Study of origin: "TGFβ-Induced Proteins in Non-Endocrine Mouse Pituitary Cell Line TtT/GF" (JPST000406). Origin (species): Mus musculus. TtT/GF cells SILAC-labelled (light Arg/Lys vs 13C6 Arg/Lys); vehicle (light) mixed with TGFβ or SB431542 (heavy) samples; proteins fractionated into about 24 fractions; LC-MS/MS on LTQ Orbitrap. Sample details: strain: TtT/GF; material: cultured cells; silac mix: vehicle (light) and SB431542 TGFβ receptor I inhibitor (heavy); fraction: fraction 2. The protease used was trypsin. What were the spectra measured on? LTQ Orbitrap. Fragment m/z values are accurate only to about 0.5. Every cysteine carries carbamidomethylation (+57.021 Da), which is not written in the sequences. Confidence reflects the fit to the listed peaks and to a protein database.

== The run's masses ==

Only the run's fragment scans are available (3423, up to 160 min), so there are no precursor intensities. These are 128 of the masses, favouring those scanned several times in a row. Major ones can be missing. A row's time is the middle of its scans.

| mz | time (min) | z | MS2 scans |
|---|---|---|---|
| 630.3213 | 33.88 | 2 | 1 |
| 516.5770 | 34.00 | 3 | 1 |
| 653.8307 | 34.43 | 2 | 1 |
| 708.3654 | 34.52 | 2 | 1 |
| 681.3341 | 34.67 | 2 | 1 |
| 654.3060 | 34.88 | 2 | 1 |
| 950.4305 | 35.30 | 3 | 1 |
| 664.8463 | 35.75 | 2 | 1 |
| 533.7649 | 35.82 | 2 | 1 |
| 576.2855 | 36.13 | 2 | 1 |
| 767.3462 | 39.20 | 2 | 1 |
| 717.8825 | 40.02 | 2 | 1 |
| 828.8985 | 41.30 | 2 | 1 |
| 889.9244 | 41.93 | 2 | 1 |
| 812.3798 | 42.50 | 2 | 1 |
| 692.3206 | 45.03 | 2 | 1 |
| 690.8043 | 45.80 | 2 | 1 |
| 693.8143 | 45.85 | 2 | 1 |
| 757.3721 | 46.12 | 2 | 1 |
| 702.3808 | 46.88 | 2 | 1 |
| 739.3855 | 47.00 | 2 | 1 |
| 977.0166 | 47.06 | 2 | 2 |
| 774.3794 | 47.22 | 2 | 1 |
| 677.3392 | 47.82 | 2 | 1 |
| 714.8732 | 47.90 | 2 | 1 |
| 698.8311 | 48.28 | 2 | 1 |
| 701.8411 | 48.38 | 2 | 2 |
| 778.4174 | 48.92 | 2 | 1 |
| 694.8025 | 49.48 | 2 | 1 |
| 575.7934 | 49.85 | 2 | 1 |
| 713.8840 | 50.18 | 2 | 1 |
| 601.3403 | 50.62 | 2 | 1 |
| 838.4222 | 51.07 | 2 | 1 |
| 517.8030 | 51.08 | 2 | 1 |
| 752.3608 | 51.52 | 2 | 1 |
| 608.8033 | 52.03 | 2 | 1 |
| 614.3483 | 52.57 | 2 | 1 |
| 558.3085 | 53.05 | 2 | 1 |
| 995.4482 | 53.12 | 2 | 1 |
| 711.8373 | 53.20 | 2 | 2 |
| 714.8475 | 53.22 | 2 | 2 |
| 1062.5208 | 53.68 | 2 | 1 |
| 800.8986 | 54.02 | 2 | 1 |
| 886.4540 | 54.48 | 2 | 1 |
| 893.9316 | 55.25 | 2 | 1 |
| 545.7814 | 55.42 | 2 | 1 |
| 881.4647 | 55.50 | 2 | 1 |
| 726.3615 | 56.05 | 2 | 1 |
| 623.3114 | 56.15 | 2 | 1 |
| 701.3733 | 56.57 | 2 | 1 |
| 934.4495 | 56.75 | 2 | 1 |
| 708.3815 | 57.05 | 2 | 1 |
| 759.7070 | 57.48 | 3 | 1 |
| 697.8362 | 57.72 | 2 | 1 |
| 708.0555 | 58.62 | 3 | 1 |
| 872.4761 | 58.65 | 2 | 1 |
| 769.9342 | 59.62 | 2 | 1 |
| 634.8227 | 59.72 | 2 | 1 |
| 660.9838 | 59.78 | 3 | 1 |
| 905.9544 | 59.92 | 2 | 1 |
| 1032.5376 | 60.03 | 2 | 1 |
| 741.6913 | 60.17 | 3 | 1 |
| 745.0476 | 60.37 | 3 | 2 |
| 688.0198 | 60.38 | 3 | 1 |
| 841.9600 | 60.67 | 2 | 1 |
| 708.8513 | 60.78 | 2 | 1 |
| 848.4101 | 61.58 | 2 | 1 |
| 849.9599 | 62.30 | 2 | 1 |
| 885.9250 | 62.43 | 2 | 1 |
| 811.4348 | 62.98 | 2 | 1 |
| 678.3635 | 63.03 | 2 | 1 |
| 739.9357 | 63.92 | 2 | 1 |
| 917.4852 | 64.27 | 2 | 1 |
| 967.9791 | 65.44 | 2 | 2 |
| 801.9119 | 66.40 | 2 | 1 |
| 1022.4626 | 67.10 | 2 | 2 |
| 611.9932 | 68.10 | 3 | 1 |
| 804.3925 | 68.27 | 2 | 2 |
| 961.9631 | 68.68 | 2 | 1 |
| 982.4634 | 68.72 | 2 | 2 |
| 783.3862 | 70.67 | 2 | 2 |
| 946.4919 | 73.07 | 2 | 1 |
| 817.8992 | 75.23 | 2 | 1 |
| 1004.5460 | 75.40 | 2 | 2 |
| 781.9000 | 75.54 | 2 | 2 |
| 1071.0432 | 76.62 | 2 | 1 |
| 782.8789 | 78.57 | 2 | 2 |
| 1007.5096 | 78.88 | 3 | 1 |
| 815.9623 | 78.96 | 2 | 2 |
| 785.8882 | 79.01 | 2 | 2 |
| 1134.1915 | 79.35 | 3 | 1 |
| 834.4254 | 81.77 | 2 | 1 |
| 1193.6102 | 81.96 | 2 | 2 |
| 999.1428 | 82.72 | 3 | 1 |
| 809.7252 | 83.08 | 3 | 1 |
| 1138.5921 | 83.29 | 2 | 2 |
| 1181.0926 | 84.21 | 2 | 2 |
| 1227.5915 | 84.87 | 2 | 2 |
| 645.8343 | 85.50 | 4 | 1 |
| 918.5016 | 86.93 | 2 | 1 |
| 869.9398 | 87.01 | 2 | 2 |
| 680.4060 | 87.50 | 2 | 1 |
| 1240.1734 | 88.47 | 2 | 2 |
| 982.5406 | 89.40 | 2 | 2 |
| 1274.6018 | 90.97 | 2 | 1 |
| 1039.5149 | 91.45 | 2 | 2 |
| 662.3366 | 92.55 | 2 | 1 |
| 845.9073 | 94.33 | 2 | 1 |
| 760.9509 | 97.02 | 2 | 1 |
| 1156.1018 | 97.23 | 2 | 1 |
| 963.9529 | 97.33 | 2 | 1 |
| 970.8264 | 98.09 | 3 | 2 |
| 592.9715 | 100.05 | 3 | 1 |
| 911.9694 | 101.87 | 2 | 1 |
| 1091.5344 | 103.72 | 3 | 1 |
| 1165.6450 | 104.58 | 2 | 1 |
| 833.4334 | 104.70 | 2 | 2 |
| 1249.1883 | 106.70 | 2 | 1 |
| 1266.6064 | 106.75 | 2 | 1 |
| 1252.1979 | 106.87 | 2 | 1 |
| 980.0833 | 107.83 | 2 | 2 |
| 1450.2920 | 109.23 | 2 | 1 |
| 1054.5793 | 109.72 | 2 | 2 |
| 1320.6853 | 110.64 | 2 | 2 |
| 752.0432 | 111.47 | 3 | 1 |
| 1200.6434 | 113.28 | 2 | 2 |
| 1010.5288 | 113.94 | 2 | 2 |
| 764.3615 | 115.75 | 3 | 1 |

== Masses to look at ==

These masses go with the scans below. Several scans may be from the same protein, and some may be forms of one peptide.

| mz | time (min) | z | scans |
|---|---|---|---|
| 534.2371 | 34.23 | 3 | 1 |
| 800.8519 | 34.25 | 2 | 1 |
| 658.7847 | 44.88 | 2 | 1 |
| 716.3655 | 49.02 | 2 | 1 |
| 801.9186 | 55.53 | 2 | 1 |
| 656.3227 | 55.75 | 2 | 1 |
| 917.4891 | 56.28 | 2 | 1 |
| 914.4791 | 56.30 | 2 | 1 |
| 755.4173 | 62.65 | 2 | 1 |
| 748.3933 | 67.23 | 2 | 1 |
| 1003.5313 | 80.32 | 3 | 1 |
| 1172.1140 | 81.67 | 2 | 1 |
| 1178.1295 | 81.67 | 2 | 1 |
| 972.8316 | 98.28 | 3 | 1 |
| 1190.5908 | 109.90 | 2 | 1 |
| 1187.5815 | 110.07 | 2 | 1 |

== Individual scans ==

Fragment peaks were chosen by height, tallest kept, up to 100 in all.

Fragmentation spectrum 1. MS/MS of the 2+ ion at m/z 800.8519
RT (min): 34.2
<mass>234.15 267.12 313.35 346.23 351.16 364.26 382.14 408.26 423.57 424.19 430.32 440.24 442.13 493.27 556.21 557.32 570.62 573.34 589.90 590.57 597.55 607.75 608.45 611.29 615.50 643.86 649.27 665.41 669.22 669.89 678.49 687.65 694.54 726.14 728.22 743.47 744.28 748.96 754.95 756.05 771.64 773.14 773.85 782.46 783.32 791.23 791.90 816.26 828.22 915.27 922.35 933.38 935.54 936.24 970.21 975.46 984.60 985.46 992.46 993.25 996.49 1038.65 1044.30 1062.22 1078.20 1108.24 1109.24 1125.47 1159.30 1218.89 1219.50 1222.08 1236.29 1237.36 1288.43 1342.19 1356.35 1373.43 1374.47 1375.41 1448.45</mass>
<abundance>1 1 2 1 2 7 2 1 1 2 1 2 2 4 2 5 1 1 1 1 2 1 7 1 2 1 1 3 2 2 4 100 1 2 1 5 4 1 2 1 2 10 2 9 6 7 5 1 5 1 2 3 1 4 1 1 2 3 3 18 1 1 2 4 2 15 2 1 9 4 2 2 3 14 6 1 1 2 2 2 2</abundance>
What each peak is:
mz,ion
557.32,y4
773.14,y6 +SE
936.24,y7 +Y
993.25,y8 +G
1108.24,y9 +D
1237.36,y10 +E
1374.47,y11 +H
687.65,y11^2+
364.26,b3 +IIH
493.27,b4 +E
608.45,b5 +D
665.41,b6 +G
828.22,b7 +Y
1044.30,b9 +SE
1159.30,b10 +D
1288.43,b11 +E
1448.45,b12 +C
1219.50,y10-H2O
791.90,prec-H2O^2+
1109.24,y9 M+1
1375.41,y11 M+1
Candidate sequences:
  IIHEDGYSEDECK[Label:13C(6)] 0.99
Protein: Guanine nucleotide-binding protein G(i) subunit alpha-3 (Gnai3, Q9DC51)

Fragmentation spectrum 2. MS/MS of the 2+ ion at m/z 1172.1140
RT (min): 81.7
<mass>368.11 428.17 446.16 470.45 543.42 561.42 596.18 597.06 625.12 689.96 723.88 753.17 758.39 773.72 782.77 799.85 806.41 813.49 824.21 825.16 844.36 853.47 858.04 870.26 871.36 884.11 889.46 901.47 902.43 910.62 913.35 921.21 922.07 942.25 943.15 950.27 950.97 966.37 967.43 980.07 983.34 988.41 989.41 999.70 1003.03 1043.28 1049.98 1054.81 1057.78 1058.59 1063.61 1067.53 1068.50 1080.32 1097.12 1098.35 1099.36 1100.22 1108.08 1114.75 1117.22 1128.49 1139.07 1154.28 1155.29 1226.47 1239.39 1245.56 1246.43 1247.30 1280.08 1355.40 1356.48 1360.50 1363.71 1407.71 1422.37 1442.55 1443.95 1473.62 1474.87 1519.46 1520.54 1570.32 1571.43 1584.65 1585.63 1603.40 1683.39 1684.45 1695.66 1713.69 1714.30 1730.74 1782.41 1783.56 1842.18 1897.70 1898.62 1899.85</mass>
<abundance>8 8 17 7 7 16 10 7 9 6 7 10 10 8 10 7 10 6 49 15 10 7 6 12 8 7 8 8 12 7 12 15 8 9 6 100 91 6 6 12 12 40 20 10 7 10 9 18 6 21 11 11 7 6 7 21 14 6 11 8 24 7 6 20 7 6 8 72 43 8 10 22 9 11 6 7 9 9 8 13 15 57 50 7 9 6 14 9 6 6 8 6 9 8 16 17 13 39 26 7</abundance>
What each peak is:
mz,ion
446.16,y4
844.36,y8
901.47,y9 +G
988.41,y10 +S
1117.22,y11 +E
1245.56,y12 +K
1360.50,y13 +D
1473.62,y14 +L
1730.74,y16 +QE
1058.59,y20^2+
1108.08,y21^2+ +V
870.26,b9
983.34,b10 +L
1098.35,b11 +D
1226.47,b12 +K
1355.40,b13 +E
1442.55,b14 +S
1897.70,b19
1063.61,b21^2+ +EV
428.17,y4-H2O
1584.65,y15-H2O
1585.63,y15-NH3
1713.69,y16-NH3
368.11,b5-H2O
596.18,b7-NH3
966.37,b10-NH3
1080.32,b11-H2O
871.36,b9 M+1
989.41,y10 M+1
1099.36,b11 M+1
1246.43,y12 M+1
1356.48,b13 M+1
1898.62,b19 M+1
Candidate sequences:
  GAVSAVQQELDKESGALVDEVAK 0.99
Protein: Methionine aminopeptidase 2 (Metap2, O08663)

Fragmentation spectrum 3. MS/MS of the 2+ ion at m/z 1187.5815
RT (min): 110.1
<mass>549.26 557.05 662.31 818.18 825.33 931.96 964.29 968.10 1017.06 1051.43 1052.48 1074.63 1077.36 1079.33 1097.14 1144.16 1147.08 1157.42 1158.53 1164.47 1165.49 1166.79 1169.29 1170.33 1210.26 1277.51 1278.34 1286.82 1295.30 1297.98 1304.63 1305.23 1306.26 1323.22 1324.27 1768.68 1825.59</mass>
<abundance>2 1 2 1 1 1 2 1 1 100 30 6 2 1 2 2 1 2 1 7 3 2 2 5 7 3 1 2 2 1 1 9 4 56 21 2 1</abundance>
What each peak is:
mz,ion
549.26,y4
662.31,y5 +L
1051.43,y8 +PEY
1164.47,y9 +I
1277.51,y10 +L
1097.14,b9
1210.26,b10 +L
1323.22,b11 +I
1305.23,b11-H2O
1295.30,a11
1052.48,y8 M+1
1165.49,y9 M+1
1278.34,y10 M+1
1306.26,b11-H2O M+1
1324.27,b11 M+1
Candidate sequences:
  VFIMDSCDELIPEYLNFIR 0.90
Protein: Heat shock protein HSP 90-beta (Hsp90ab1, P11499)

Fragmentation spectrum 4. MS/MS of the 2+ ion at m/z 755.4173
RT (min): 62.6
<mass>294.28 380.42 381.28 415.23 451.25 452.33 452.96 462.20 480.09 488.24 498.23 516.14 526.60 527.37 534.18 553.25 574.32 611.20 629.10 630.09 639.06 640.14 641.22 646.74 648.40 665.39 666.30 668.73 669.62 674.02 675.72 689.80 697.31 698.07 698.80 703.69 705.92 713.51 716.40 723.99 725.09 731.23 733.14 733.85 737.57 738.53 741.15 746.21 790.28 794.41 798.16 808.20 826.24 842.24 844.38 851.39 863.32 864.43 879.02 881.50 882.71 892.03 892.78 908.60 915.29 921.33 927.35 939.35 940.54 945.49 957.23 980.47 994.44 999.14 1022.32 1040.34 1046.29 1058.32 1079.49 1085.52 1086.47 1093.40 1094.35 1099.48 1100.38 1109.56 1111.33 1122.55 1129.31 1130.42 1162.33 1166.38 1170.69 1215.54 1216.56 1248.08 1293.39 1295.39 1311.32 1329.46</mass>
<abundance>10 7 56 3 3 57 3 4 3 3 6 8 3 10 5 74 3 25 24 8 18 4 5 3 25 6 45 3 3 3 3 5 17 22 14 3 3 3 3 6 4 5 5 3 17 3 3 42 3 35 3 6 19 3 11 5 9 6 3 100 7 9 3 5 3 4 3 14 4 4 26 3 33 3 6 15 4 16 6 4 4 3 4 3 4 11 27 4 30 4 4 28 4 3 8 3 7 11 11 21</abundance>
What each peak is:
mz,ion
294.28,y2 +IR[Label:13C(6)]
381.28,y3 +S
452.33,y4 +A
553.25,y5 +T
666.30,y6 +L
794.41,y7 +Q
881.50,y8 +S
994.44,y9 +L
1109.56,y10 +D
1166.38,y11 +G
1295.39,y12 +E
698.80,y13^2+ +T
516.14,b5
629.10,b6 +L
716.40,b7 +S
844.38,b8 +Q
957.23,b9 +L
1058.32,b10 +T
1129.31,b11 +A
1216.56,b12 +S
1329.46,b13 +I
863.32,y8-H2O
611.20,b6-H2O
698.07,b7-H2O
826.24,b8-H2O
939.35,b9-H2O
1040.34,b10-H2O
1111.33,b11-H2O
648.40,y12^2+ or y6-H2O
746.21,prec-H2O^2+
630.09,b6 M+1
940.54,b9-H2O M+1
1130.42,b11 M+1
Candidate sequences:
  ITEGDLSQLTASIR[Label:13C(6)] 0.99
Protein: Filamin-C (Flnc, Q8VHX6)

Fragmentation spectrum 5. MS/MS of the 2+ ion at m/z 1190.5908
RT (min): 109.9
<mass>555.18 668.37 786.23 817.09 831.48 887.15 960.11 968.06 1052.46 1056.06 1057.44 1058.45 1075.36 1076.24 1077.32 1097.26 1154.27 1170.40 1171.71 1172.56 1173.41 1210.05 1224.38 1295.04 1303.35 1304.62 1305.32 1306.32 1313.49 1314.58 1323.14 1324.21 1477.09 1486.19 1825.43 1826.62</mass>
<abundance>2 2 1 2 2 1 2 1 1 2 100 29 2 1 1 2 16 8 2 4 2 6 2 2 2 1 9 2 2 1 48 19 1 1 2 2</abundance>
Relative to scan 3, this peptide measures about 6.02 Da heavier. Recurring here: scan 3's b9, b10 and b11. Moved by the same mass: scan 3's y4 to 555.18, y8 to 1057.44, y9 to 1170.40.
What each peak is:
mz,ion
555.18,y4
831.48,y6 +YL
1057.44,y8 +PE
1170.40,y9 +I
1097.26,b9
1210.05,b10 +L
1323.14,b11 +I
1305.32,b11-H2O
1058.45,y8 M+1
1306.32,b11-H2O M+1
1324.21,b11 M+1
Candidate sequences:
  VFIMDSCDELIPEYLNFIR[Label:13C(6)] 0.90
Protein: Heat shock protein HSP 90-beta (Hsp90ab1, P11499)

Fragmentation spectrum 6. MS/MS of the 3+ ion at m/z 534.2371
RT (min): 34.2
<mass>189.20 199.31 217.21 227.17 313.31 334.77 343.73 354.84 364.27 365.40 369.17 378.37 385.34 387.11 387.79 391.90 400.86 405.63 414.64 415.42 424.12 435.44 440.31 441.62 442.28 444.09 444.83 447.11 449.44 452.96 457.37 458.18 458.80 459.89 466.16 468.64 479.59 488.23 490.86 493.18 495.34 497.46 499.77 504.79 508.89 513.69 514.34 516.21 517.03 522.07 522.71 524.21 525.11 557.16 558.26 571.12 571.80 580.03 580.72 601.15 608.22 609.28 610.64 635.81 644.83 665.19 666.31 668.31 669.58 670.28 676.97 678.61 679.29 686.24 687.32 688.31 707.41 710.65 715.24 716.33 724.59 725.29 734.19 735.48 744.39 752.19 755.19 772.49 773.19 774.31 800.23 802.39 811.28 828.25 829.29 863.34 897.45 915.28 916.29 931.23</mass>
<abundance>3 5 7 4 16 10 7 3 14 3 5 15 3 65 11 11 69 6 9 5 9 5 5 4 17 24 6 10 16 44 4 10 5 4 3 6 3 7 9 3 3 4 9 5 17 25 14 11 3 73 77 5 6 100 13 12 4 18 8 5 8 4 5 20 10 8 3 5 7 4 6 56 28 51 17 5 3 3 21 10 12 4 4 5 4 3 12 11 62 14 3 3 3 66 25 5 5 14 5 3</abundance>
Same neutral mass as scan 1, at another charge and at about the same time. The peaks in common include scan 1's b3, b4, b5, b6, b7, y4 and y6.
What each peak is:
mz,ion
313.31,y2 +CK[Label:13C(6)]
442.28,y3 +E
557.16,y4 +D
686.24,y5 +E
773.19,y6 +S
387.11,y6^2+
227.17,b2 +II
364.27,b3 +H
493.18,b4 +E
608.22,b5 +D
665.19,b6 +G
828.25,b7 +Y
414.64,b7^2+
915.28,b8 +S
458.18,b8^2+
522.71,b9^2+ +E
644.83,b11^2+ +DE
724.59,b12^2+ +C
424.12,y3-H2O
513.69,b9-H2O^2+
635.81,b11-H2O^2+
365.40,b3 M+1
558.26,y4 M+1
609.28,b5 M+1
666.31,b6 M+1
687.32,y5 M+1
774.31,y6 M+1
829.29,b7 M+1
916.29,b8 M+1
Candidate sequences:
  IIHEDGYSEDECK[Label:13C(6)] 0.99
Protein: Guanine nucleotide-binding protein G(i) subunit alpha-3 (Gnai3, Q9DC51)

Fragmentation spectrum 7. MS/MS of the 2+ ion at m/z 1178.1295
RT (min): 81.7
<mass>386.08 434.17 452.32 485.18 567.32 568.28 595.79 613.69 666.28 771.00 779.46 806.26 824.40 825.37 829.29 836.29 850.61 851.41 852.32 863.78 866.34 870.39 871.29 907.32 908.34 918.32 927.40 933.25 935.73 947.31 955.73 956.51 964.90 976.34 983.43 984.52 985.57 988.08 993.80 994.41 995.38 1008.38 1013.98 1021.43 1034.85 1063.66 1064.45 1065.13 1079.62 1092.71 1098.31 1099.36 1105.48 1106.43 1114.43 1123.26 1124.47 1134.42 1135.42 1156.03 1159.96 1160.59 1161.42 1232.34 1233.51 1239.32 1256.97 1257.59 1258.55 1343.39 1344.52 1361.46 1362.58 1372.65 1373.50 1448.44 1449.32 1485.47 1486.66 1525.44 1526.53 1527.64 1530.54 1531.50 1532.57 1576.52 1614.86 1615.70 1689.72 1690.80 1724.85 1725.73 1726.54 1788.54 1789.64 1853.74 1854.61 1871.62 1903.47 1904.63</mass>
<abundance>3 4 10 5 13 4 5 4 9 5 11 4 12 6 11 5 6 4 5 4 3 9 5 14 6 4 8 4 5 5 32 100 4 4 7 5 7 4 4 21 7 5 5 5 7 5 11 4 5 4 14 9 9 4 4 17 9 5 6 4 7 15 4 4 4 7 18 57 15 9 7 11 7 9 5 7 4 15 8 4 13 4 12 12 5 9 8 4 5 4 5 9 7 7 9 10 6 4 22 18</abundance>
Compared with scan 2, the neutral mass is about 12.03 Da heavier. Shared peaks include that scan's b9, b10 and b11. Moved by the same mass, divided by the ion's charge: that scan's y12 to 1257.59, y13 to 1372.65, y14 to 1485.47, y20^2+ to 1064.45.
What each peak is:
mz,ion
452.32,y4
567.32,y5 +D
666.28,y6 +V
779.46,y7 +L
907.32,y9 +GA
994.41,y10 +S
1123.26,y11 +E
1257.59,y12 +K[Label:13C(6)]
1372.65,y13 +D
1485.47,y14 +L
1614.86,y15 +E
985.57,y18^2+ +VQQ
1064.45,y20^2+ +SA
386.08,b5
485.18,b6 +V
870.39,b9 +QQE
983.43,b10 +L
1098.31,b11 +D
1232.34,b12 +K[Label:13C(6)]
1361.46,b13 +E
1448.44,b14 +S
1576.52,b16 +GA
1689.72,b17 +L
434.17,y4-H2O
1724.85,y16-H2O
1725.73,y16-NH3
1853.74,y17-NH3
852.32,b9-H2O
1343.39,b13-H2O
568.28,y5 M+1
871.29,b9 M+1
908.34,y9 M+1
984.52,b10 M+1
995.38,y10 M+1
1099.36,b11 M+1
1233.51,b12 M+1
1258.55,y12 M+1
1362.58,b13 M+1
1373.50,y13 M+1
1449.32,b14 M+1
1486.66,y14 M+1
1615.70,y15 M+1
1690.80,b17 M+1
1726.54,y16-NH3 M+1
1854.61,y17-NH3 M+1
Candidate sequences:
  GAVSAVQQELDK[Label:13C(6)]ESGALVDEVAK[Label:13C(6)] 0.99
Protein: Methionine aminopeptidase 2 (Metap2, O08663)

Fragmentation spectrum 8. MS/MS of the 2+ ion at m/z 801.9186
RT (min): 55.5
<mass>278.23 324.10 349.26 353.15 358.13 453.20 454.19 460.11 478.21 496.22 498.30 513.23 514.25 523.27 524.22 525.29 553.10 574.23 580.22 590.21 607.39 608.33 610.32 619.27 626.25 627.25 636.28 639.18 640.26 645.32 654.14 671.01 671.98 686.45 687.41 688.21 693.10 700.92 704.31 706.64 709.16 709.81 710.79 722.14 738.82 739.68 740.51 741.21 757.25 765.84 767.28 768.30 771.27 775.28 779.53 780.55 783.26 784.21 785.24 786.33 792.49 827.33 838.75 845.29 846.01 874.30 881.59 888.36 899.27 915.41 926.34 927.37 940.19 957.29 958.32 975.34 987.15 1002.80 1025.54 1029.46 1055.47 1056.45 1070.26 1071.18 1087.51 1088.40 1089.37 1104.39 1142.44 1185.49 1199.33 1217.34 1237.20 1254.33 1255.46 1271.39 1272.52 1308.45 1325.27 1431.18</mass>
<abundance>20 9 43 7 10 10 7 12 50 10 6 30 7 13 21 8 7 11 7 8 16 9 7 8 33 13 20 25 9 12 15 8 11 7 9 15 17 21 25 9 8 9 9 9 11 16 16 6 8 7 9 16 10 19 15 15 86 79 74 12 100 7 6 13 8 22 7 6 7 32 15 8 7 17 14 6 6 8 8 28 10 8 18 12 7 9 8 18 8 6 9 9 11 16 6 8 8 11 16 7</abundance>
What each peak is:
mz,ion
278.23,y2 +PR[Label:13C(6)]
349.26,y3 +A
478.21,y4 +E
607.39,y5 +E
704.31,y6 +P
915.41,y8 +NP
1029.46,y9 +N
1142.44,y10 +L
645.32,y11^2+ +F
709.81,y12^2+ +E
574.23,b5
688.21,b6 +N
590.21,y5-NH3
686.45,y6-H2O
792.49,prec-H2O^2+
Candidate sequences:
  AIEFLNNPPEEAPR[Label:13C(6)] 0.99
Protein: La-related protein 7 (Larp7, Q05CL8)

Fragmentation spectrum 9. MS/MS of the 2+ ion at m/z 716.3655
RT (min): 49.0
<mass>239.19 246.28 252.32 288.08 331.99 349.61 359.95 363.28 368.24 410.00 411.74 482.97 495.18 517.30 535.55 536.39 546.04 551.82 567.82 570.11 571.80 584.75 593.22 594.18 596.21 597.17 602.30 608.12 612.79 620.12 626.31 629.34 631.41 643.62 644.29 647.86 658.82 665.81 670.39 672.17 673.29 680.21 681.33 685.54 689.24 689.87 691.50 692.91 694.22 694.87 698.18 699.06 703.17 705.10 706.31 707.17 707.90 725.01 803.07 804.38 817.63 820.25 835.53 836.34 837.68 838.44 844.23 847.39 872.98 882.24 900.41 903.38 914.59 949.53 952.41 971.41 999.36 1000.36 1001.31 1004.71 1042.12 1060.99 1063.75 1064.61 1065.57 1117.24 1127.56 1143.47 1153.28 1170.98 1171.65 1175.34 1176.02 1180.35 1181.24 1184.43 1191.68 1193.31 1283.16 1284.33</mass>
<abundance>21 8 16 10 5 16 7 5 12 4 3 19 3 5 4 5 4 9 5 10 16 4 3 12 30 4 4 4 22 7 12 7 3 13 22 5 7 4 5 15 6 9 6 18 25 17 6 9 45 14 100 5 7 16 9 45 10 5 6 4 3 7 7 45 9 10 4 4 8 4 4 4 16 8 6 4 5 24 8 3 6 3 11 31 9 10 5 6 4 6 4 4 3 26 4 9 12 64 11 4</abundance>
What each peak is:
mz,ion
252.32,y2 +AR[Label:13C(6)]
594.18,y5 +NLD
836.34,y7 +LE
949.53,y8 +I
1064.61,y9 +D
1193.31,y10 +E
239.19,b2 +TH
368.24,b3 +E
482.97,b4 +D
596.21,b5 +I
838.44,b7 +LE
952.41,b8 +N
1180.35,b10 +LD
626.31,b11^2+ +A
820.25,b7-H2O
707.17,prec-H2O^2+
1065.57,y9 M+1
1181.24,b10 M+1
Candidate sequences:
  THEDILENLDAR[Label:13C(6)] 0.99
Protein: 3-mercaptopyruvate sulfurtransferase (Mpst, Q99J99)

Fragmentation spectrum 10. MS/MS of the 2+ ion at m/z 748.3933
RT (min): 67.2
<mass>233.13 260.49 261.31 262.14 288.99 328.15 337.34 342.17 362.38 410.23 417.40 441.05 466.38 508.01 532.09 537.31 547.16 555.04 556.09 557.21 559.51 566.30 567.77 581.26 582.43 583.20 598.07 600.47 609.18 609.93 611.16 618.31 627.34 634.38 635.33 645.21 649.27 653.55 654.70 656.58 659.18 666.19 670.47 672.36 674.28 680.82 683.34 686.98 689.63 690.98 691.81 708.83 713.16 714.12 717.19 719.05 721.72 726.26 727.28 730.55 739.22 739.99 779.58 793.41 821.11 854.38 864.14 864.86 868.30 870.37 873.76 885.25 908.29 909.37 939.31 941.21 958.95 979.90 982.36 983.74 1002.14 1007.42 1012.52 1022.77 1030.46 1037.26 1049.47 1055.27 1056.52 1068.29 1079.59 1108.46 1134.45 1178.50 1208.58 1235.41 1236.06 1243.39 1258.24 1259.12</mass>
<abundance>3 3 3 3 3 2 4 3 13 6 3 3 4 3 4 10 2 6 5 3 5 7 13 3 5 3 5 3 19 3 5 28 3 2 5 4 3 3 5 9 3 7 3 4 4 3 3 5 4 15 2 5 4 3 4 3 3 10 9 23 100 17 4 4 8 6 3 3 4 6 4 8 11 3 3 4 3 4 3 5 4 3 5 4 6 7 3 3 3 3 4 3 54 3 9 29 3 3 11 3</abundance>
What each peak is:
mz,ion
537.31,y5
666.19,y6 +E
908.29,y8 +EL
1134.45,y10 +PE
567.77,y10^2+
1235.41,y11 +T
618.31,y11^2+
717.19,b6
1030.46,b9 +LEA
1258.24,b11 +EV
609.18,y11-H2O^2+
441.05,b4-H2O
941.21,b8-H2O
739.22,prec-H2O^2+
909.37,y8 M+1
1259.12,b11 M+1
Candidate sequences:
  IFTPEELEAEVGR[Label:13C(6)] 0.99
Protein: Heat shock 70 kDa protein 13 (Hspa13, Q8BM72)

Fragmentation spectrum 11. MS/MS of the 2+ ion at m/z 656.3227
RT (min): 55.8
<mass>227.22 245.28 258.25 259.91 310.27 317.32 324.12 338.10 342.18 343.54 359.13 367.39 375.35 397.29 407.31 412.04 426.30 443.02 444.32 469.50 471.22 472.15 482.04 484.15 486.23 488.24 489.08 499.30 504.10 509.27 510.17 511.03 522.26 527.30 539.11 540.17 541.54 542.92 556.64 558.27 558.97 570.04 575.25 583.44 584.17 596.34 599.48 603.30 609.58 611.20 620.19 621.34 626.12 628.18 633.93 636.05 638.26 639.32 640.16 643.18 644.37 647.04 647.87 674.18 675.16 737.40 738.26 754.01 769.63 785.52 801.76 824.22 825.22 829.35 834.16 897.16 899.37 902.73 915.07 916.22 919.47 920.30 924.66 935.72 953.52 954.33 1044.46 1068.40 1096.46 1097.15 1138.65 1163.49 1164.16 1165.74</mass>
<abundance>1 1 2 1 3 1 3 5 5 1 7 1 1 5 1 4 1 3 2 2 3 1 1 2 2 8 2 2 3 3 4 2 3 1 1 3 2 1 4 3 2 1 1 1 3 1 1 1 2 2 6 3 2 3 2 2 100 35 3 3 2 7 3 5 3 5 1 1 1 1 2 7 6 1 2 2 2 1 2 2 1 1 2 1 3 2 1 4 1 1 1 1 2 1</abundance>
What each peak is:
mz,ion
397.29,y3 +PFK[Label:13C(6)]
638.26,y6 +PGS
737.40,y7 +V
953.52,y9 +ES
1068.40,y10 +D
359.13,b3 +WGD
488.24,b4 +E
674.18,b6 +SV
489.08,b4 M+1
639.32,y6 M+1
675.16,b6 M+1
738.26,y7 M+1
954.33,y9 M+1
Candidate sequences:
  WGDESVPGSPFK[Label:13C(6)] 0.99
Protein: Filamin-C (Flnc, Q8VHX6)

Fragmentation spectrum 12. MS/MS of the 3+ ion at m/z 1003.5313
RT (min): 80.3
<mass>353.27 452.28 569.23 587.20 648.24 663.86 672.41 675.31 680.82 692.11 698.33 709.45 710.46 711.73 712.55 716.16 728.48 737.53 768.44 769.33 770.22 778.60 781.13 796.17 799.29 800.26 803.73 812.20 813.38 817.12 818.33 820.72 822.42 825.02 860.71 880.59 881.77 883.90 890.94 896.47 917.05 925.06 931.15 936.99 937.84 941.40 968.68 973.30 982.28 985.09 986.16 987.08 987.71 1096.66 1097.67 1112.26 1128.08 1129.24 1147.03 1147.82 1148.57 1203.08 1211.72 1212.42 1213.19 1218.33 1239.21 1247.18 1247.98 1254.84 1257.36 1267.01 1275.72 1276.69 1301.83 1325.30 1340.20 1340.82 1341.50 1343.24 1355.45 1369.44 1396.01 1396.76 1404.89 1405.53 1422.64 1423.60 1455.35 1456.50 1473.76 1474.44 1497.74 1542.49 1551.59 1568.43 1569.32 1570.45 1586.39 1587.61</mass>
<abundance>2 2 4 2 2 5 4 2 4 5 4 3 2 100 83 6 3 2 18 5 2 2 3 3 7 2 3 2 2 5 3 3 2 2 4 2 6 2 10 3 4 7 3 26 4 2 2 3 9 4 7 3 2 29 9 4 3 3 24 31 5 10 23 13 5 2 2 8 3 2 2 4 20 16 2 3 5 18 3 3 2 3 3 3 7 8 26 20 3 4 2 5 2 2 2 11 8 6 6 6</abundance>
What each peak is:
mz,ion
941.40,y8
1422.64,y13
711.73,y13^2+
768.44,y14^2+ +L
825.02,y15^2+ +L
860.71,y16^2+ +A
917.05,y17^2+ +L
1147.03,y21^2+
1211.72,y22^2+ +E
1247.18,y23^2+ +A
1275.72,y24^2+ +G
1340.20,y25^2+ +E
936.99,y26^3+ +E
587.20,b6
716.16,b7 +E
1473.76,b14
890.94,b17^2+ +LPP
1147.82,b22^2+
569.23,b6-H2O
1096.66,y20^2+ or y10-NH3
1203.08,y22-H2O^2+ or y22-NH3^2+
1423.60,y13 M+1
Candidate sequences:
  TVEEGAETPVYLALLPPDATEPHGQLVR[Label:13C(6)] 0.99
Protein: Carbonyl reductase [NADPH] 3 (Cbr3, Q8K354)

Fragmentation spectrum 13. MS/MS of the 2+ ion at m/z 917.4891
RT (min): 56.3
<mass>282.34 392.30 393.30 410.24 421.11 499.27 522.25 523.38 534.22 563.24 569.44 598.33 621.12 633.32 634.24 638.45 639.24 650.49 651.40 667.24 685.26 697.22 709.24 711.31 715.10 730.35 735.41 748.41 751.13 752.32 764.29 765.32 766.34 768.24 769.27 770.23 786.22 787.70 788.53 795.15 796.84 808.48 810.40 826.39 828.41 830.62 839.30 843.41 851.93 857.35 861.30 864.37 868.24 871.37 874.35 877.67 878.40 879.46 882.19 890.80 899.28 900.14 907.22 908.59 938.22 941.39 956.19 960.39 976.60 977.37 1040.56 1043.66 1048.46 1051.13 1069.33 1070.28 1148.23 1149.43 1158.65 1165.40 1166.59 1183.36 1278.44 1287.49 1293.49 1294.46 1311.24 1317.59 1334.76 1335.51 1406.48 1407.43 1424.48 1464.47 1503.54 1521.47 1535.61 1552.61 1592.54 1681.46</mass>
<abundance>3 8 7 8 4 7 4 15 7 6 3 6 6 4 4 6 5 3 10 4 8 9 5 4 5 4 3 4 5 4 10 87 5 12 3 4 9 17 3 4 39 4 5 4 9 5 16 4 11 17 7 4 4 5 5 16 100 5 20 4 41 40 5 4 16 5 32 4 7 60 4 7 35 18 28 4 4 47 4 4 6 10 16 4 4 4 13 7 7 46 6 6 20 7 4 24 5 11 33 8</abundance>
What each peak is:
mz,ion
410.24,y3 +QEK[Label:13C(6)]
523.38,y4 +L
651.40,y5 +Q
765.32,y6 +N
878.40,y7 +L
977.37,y8 +V
1048.46,y9 +A
1149.43,y10 +T
1278.44,y11 +E
1335.51,y12 +G
1464.47,y13 +E
1521.47,y14 +G
1592.54,y15 +A
796.84,y15^2+
685.26,b7
786.22,b8 +T
857.35,b9 +A
956.19,b10 +V
1069.33,b11 +L
1183.36,b12 +N
1311.24,b13 +Q
1424.48,b14 +L
1552.61,b15 +Q
1681.46,b16 +E
960.39,y8-NH3
1317.59,y12-H2O
1503.54,y14-H2O
787.70,y15-H2O^2+
851.93,y16-H2O^2+
667.24,b7-H2O
768.24,b8-H2O
839.30,b9-H2O
938.22,b10-H2O
1165.40,b12-H2O
1293.49,b13-H2O
1406.48,b14-H2O
1535.61,b15-NH3
766.34,y6 M+1
879.46,y7 M+1
1070.28,b11 M+1
Candidate sequences:
  IQAGEGETAVLNQLQEK[Label:13C(6)] 0.99
Protein: Early endosome antigen 1 (Eea1, Q8BL66)

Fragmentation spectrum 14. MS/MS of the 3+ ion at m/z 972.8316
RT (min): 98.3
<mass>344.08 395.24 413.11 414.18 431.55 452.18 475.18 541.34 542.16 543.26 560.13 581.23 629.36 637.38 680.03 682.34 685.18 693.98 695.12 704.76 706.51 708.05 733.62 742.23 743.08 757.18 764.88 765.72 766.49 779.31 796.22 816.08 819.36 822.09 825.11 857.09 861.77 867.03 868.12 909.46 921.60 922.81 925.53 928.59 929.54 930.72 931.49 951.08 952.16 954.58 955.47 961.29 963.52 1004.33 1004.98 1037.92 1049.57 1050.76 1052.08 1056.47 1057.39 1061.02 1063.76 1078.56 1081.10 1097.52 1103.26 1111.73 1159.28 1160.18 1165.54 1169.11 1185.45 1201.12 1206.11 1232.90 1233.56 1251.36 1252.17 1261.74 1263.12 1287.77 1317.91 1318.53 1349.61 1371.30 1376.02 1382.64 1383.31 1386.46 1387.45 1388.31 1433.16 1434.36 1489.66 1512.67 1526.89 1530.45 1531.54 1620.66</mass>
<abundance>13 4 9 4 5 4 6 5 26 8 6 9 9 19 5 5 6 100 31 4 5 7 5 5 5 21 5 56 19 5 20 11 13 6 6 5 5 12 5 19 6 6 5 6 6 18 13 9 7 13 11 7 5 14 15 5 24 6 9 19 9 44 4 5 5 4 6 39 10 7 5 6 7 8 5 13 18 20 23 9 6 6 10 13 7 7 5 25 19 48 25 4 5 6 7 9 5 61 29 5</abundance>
What each peak is:
mz,ion
395.24,y3 +LEK[Label:13C(6)]
452.18,y4 +G
581.23,y5 +E
796.22,y7 +TN
1056.47,y9 +FL
1185.45,y10 +E
1530.45,y13 +PFT
765.72,y13^2+
1049.57,y19^2+
1251.36,y23^2+
819.36,b8
1159.28,b12
637.38,b13^2+ +N
1386.46,b14 +I
693.98,b14^2+
742.23,b15^2+ +P
816.08,b16^2+ +F
930.72,b18^2+ +TE
1004.98,b19^2+ +F
1061.02,b20^2+ +L
1111.73,b21^2+ +T
1233.56,b23^2+ +NE
1261.74,b24^2+ +G
1318.53,b25^2+ +L
1382.64,b26^2+ +E
1052.08,b20-H2O^2+
909.46,y8 or y25-H2O^3+
1057.39,y9 M+1
1160.18,b12 M+1
1387.45,b14 M+1
1531.54,y13 M+1
Candidate sequences:
  DGIEPGHIPGSVNIPFTEFLTNEGLEK[Label:13C(6)] 0.99
Protein: 3-mercaptopyruvate sulfurtransferase (Mpst, Q99J99)

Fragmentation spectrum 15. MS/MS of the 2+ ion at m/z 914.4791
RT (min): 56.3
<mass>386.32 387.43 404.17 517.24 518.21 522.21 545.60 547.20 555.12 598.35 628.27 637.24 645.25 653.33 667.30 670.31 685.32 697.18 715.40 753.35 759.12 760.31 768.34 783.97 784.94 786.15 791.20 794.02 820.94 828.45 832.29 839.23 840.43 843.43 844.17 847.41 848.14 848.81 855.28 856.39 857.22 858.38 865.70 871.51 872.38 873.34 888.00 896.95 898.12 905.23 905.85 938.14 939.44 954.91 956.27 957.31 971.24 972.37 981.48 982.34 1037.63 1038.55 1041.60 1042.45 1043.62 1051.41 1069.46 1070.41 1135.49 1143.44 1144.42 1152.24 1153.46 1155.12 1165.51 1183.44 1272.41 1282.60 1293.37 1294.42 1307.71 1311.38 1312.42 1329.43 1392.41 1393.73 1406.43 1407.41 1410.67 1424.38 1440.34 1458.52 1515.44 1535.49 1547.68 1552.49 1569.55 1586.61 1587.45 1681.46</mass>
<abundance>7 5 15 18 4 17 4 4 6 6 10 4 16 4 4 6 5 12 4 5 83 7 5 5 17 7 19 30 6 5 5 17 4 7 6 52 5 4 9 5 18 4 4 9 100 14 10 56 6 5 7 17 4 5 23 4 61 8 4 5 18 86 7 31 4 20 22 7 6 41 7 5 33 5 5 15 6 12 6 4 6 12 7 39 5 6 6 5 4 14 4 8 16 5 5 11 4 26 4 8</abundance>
Relative to scan 13, this peptide measures about 6.02 Da lighter. Recurring here: scan 13's b9, b10, b11, b12, b13, b14, b15 and b16. Moved by the same mass: that scan's y3 to 404.17, y4 to 517.24, y5 to 645.25, y6 to 759.12, y7 to 872.38.
What each peak is:
mz,ion
404.17,y3 +QEK
517.24,y4 +L
645.25,y5 +Q
759.12,y6 +N
872.38,y7 +L
971.24,y8 +V
1042.45,y9 +A
1143.44,y10 +T
1272.41,y11 +E
1329.43,y12 +G
1458.52,y13 +E
1515.44,y14 +G
1586.61,y15 +A
794.02,y15^2+
685.32,b7
857.22,b9 +TA
956.27,b10 +V
1069.46,b11 +L
1183.44,b12 +N
1311.38,b13 +Q
1424.38,b14 +L
1552.49,b15 +Q
1681.46,b16 +E
855.28,y7-NH3
1569.55,y15-NH3
784.94,y15-H2O^2+
839.23,b9-H2O
938.14,b10-H2O
1051.41,b11-H2O
1165.51,b12-H2O
1293.37,b13-H2O
1406.43,b14-H2O
518.21,y4 M+1
760.31,y6 M+1
840.43,b9-H2O M+1
856.39,y7-NH3 M+1
858.38,b9 M+1
873.34,y7 M+1
957.31,b10 M+1
972.37,y8 M+1
1043.62,y9 M+1
1070.41,b11 M+1
1144.42,y10 M+1
1587.45,y15 M+1
Candidate sequences:
  IQAGEGETAVLNQLQEK 0.99
Protein: Early endosome antigen 1 (Eea1, Q8BL66)

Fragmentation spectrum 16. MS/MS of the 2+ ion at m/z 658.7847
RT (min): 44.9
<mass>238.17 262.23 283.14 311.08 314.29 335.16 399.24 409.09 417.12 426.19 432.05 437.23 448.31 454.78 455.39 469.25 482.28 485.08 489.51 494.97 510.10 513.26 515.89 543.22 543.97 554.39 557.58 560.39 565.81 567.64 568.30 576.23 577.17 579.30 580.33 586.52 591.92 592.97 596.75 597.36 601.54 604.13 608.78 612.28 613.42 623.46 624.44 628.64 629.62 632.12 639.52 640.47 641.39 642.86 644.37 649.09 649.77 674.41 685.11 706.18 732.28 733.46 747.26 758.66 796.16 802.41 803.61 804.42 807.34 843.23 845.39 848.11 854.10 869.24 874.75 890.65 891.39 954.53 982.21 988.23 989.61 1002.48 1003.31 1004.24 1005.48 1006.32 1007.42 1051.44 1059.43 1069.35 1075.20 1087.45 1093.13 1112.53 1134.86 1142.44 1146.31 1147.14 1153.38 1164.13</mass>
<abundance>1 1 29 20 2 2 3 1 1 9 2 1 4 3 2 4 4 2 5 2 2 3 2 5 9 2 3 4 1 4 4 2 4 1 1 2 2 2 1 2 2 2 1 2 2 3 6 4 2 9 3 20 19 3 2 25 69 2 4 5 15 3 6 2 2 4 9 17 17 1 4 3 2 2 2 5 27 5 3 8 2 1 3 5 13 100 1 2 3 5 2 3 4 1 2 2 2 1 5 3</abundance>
What each peak is:
mz,ion
469.25,y4
632.12,y5 +Y
747.26,y6 +D
804.42,y7 +G
891.39,y8 +S
1006.32,y9 +D
1153.38,y10 +F
311.08,b2 +YF
426.19,b3 +D
513.26,b4 +S
685.11,b6 +GD
848.11,b7 +Y
283.14,a2
649.77,prec-H2O^2+
1007.42,y9 M+1
Candidate sequences:
  YFDSGDYNMAK[Label:13C(6)] 0.99
Protein: Alpha-endosulfine (Ensa, P60840) (or a close relative)

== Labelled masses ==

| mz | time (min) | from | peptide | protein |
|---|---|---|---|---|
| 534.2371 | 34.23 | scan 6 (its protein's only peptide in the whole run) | IIHEDGYSEDECK[Label:13C(6)] | Gnai3 (rests on one peptide) |
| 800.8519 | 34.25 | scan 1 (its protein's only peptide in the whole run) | IIHEDGYSEDECK[Label:13C(6)] | Gnai3 (rests on one peptide) |
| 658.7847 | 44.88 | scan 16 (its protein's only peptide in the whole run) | YFDSGDYNMAK[Label:13C(6)] | Ensa (or a close relative) (rests on one peptide) |
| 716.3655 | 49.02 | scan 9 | THEDILENLDAR[Label:13C(6)] | Mpst |
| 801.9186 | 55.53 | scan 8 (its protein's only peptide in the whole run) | AIEFLNNPPEEAPR[Label:13C(6)] | Larp7 (rests on one peptide) |
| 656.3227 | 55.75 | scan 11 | WGDESVPGSPFK[Label:13C(6)] | Flnc |
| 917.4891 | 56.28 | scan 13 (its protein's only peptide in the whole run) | IQAGEGETAVLNQLQEK[Label:13C(6)] | Eea1 (rests on one peptide) |
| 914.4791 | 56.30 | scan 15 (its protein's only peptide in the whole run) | IQAGEGETAVLNQLQEK | Eea1 (rests on one peptide) |
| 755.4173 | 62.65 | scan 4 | ITEGDLSQLTASIR[Label:13C(6)] | Flnc |
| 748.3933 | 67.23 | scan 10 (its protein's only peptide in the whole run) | IFTPEELEAEVGR[Label:13C(6)] | Hspa13 (rests on one peptide) |
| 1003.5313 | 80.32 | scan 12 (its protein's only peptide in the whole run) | TVEEGAETPVYLALLPPDATEPHGQLVR[Label:13C(6)] | Cbr3 (rests on one peptide) |
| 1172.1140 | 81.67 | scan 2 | GAVSAVQQELDKESGALVDEVAK | Metap2 |
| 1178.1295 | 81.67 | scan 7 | GAVSAVQQELDK[Label:13C(6)]ESGALVDEVAK[Label:13C(6)] | Metap2 |
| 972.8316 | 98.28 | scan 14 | DGIEPGHIPGSVNIPFTEFLTNEGLEK[Label:13C(6)] | Mpst |
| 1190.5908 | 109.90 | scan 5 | VFIMDSCDELIPEYLNFIR[Label:13C(6)] | Hsp90ab1 |
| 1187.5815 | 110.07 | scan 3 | VFIMDSCDELIPEYLNFIR | Hsp90ab1 |

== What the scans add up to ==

- Scans 4 and 11: 2 peptides of Filamin-C (Flnc, Q8VHX6). These scans cover residues 1970-1983 and 2711-2722 of its 2726 residues.
- Scans 9 and 14: 2 peptides of 3-mercaptopyruvate sulfurtransferase (Mpst, Q99J99). These scans cover residues 165-176 and 198-224 of its 297 residues.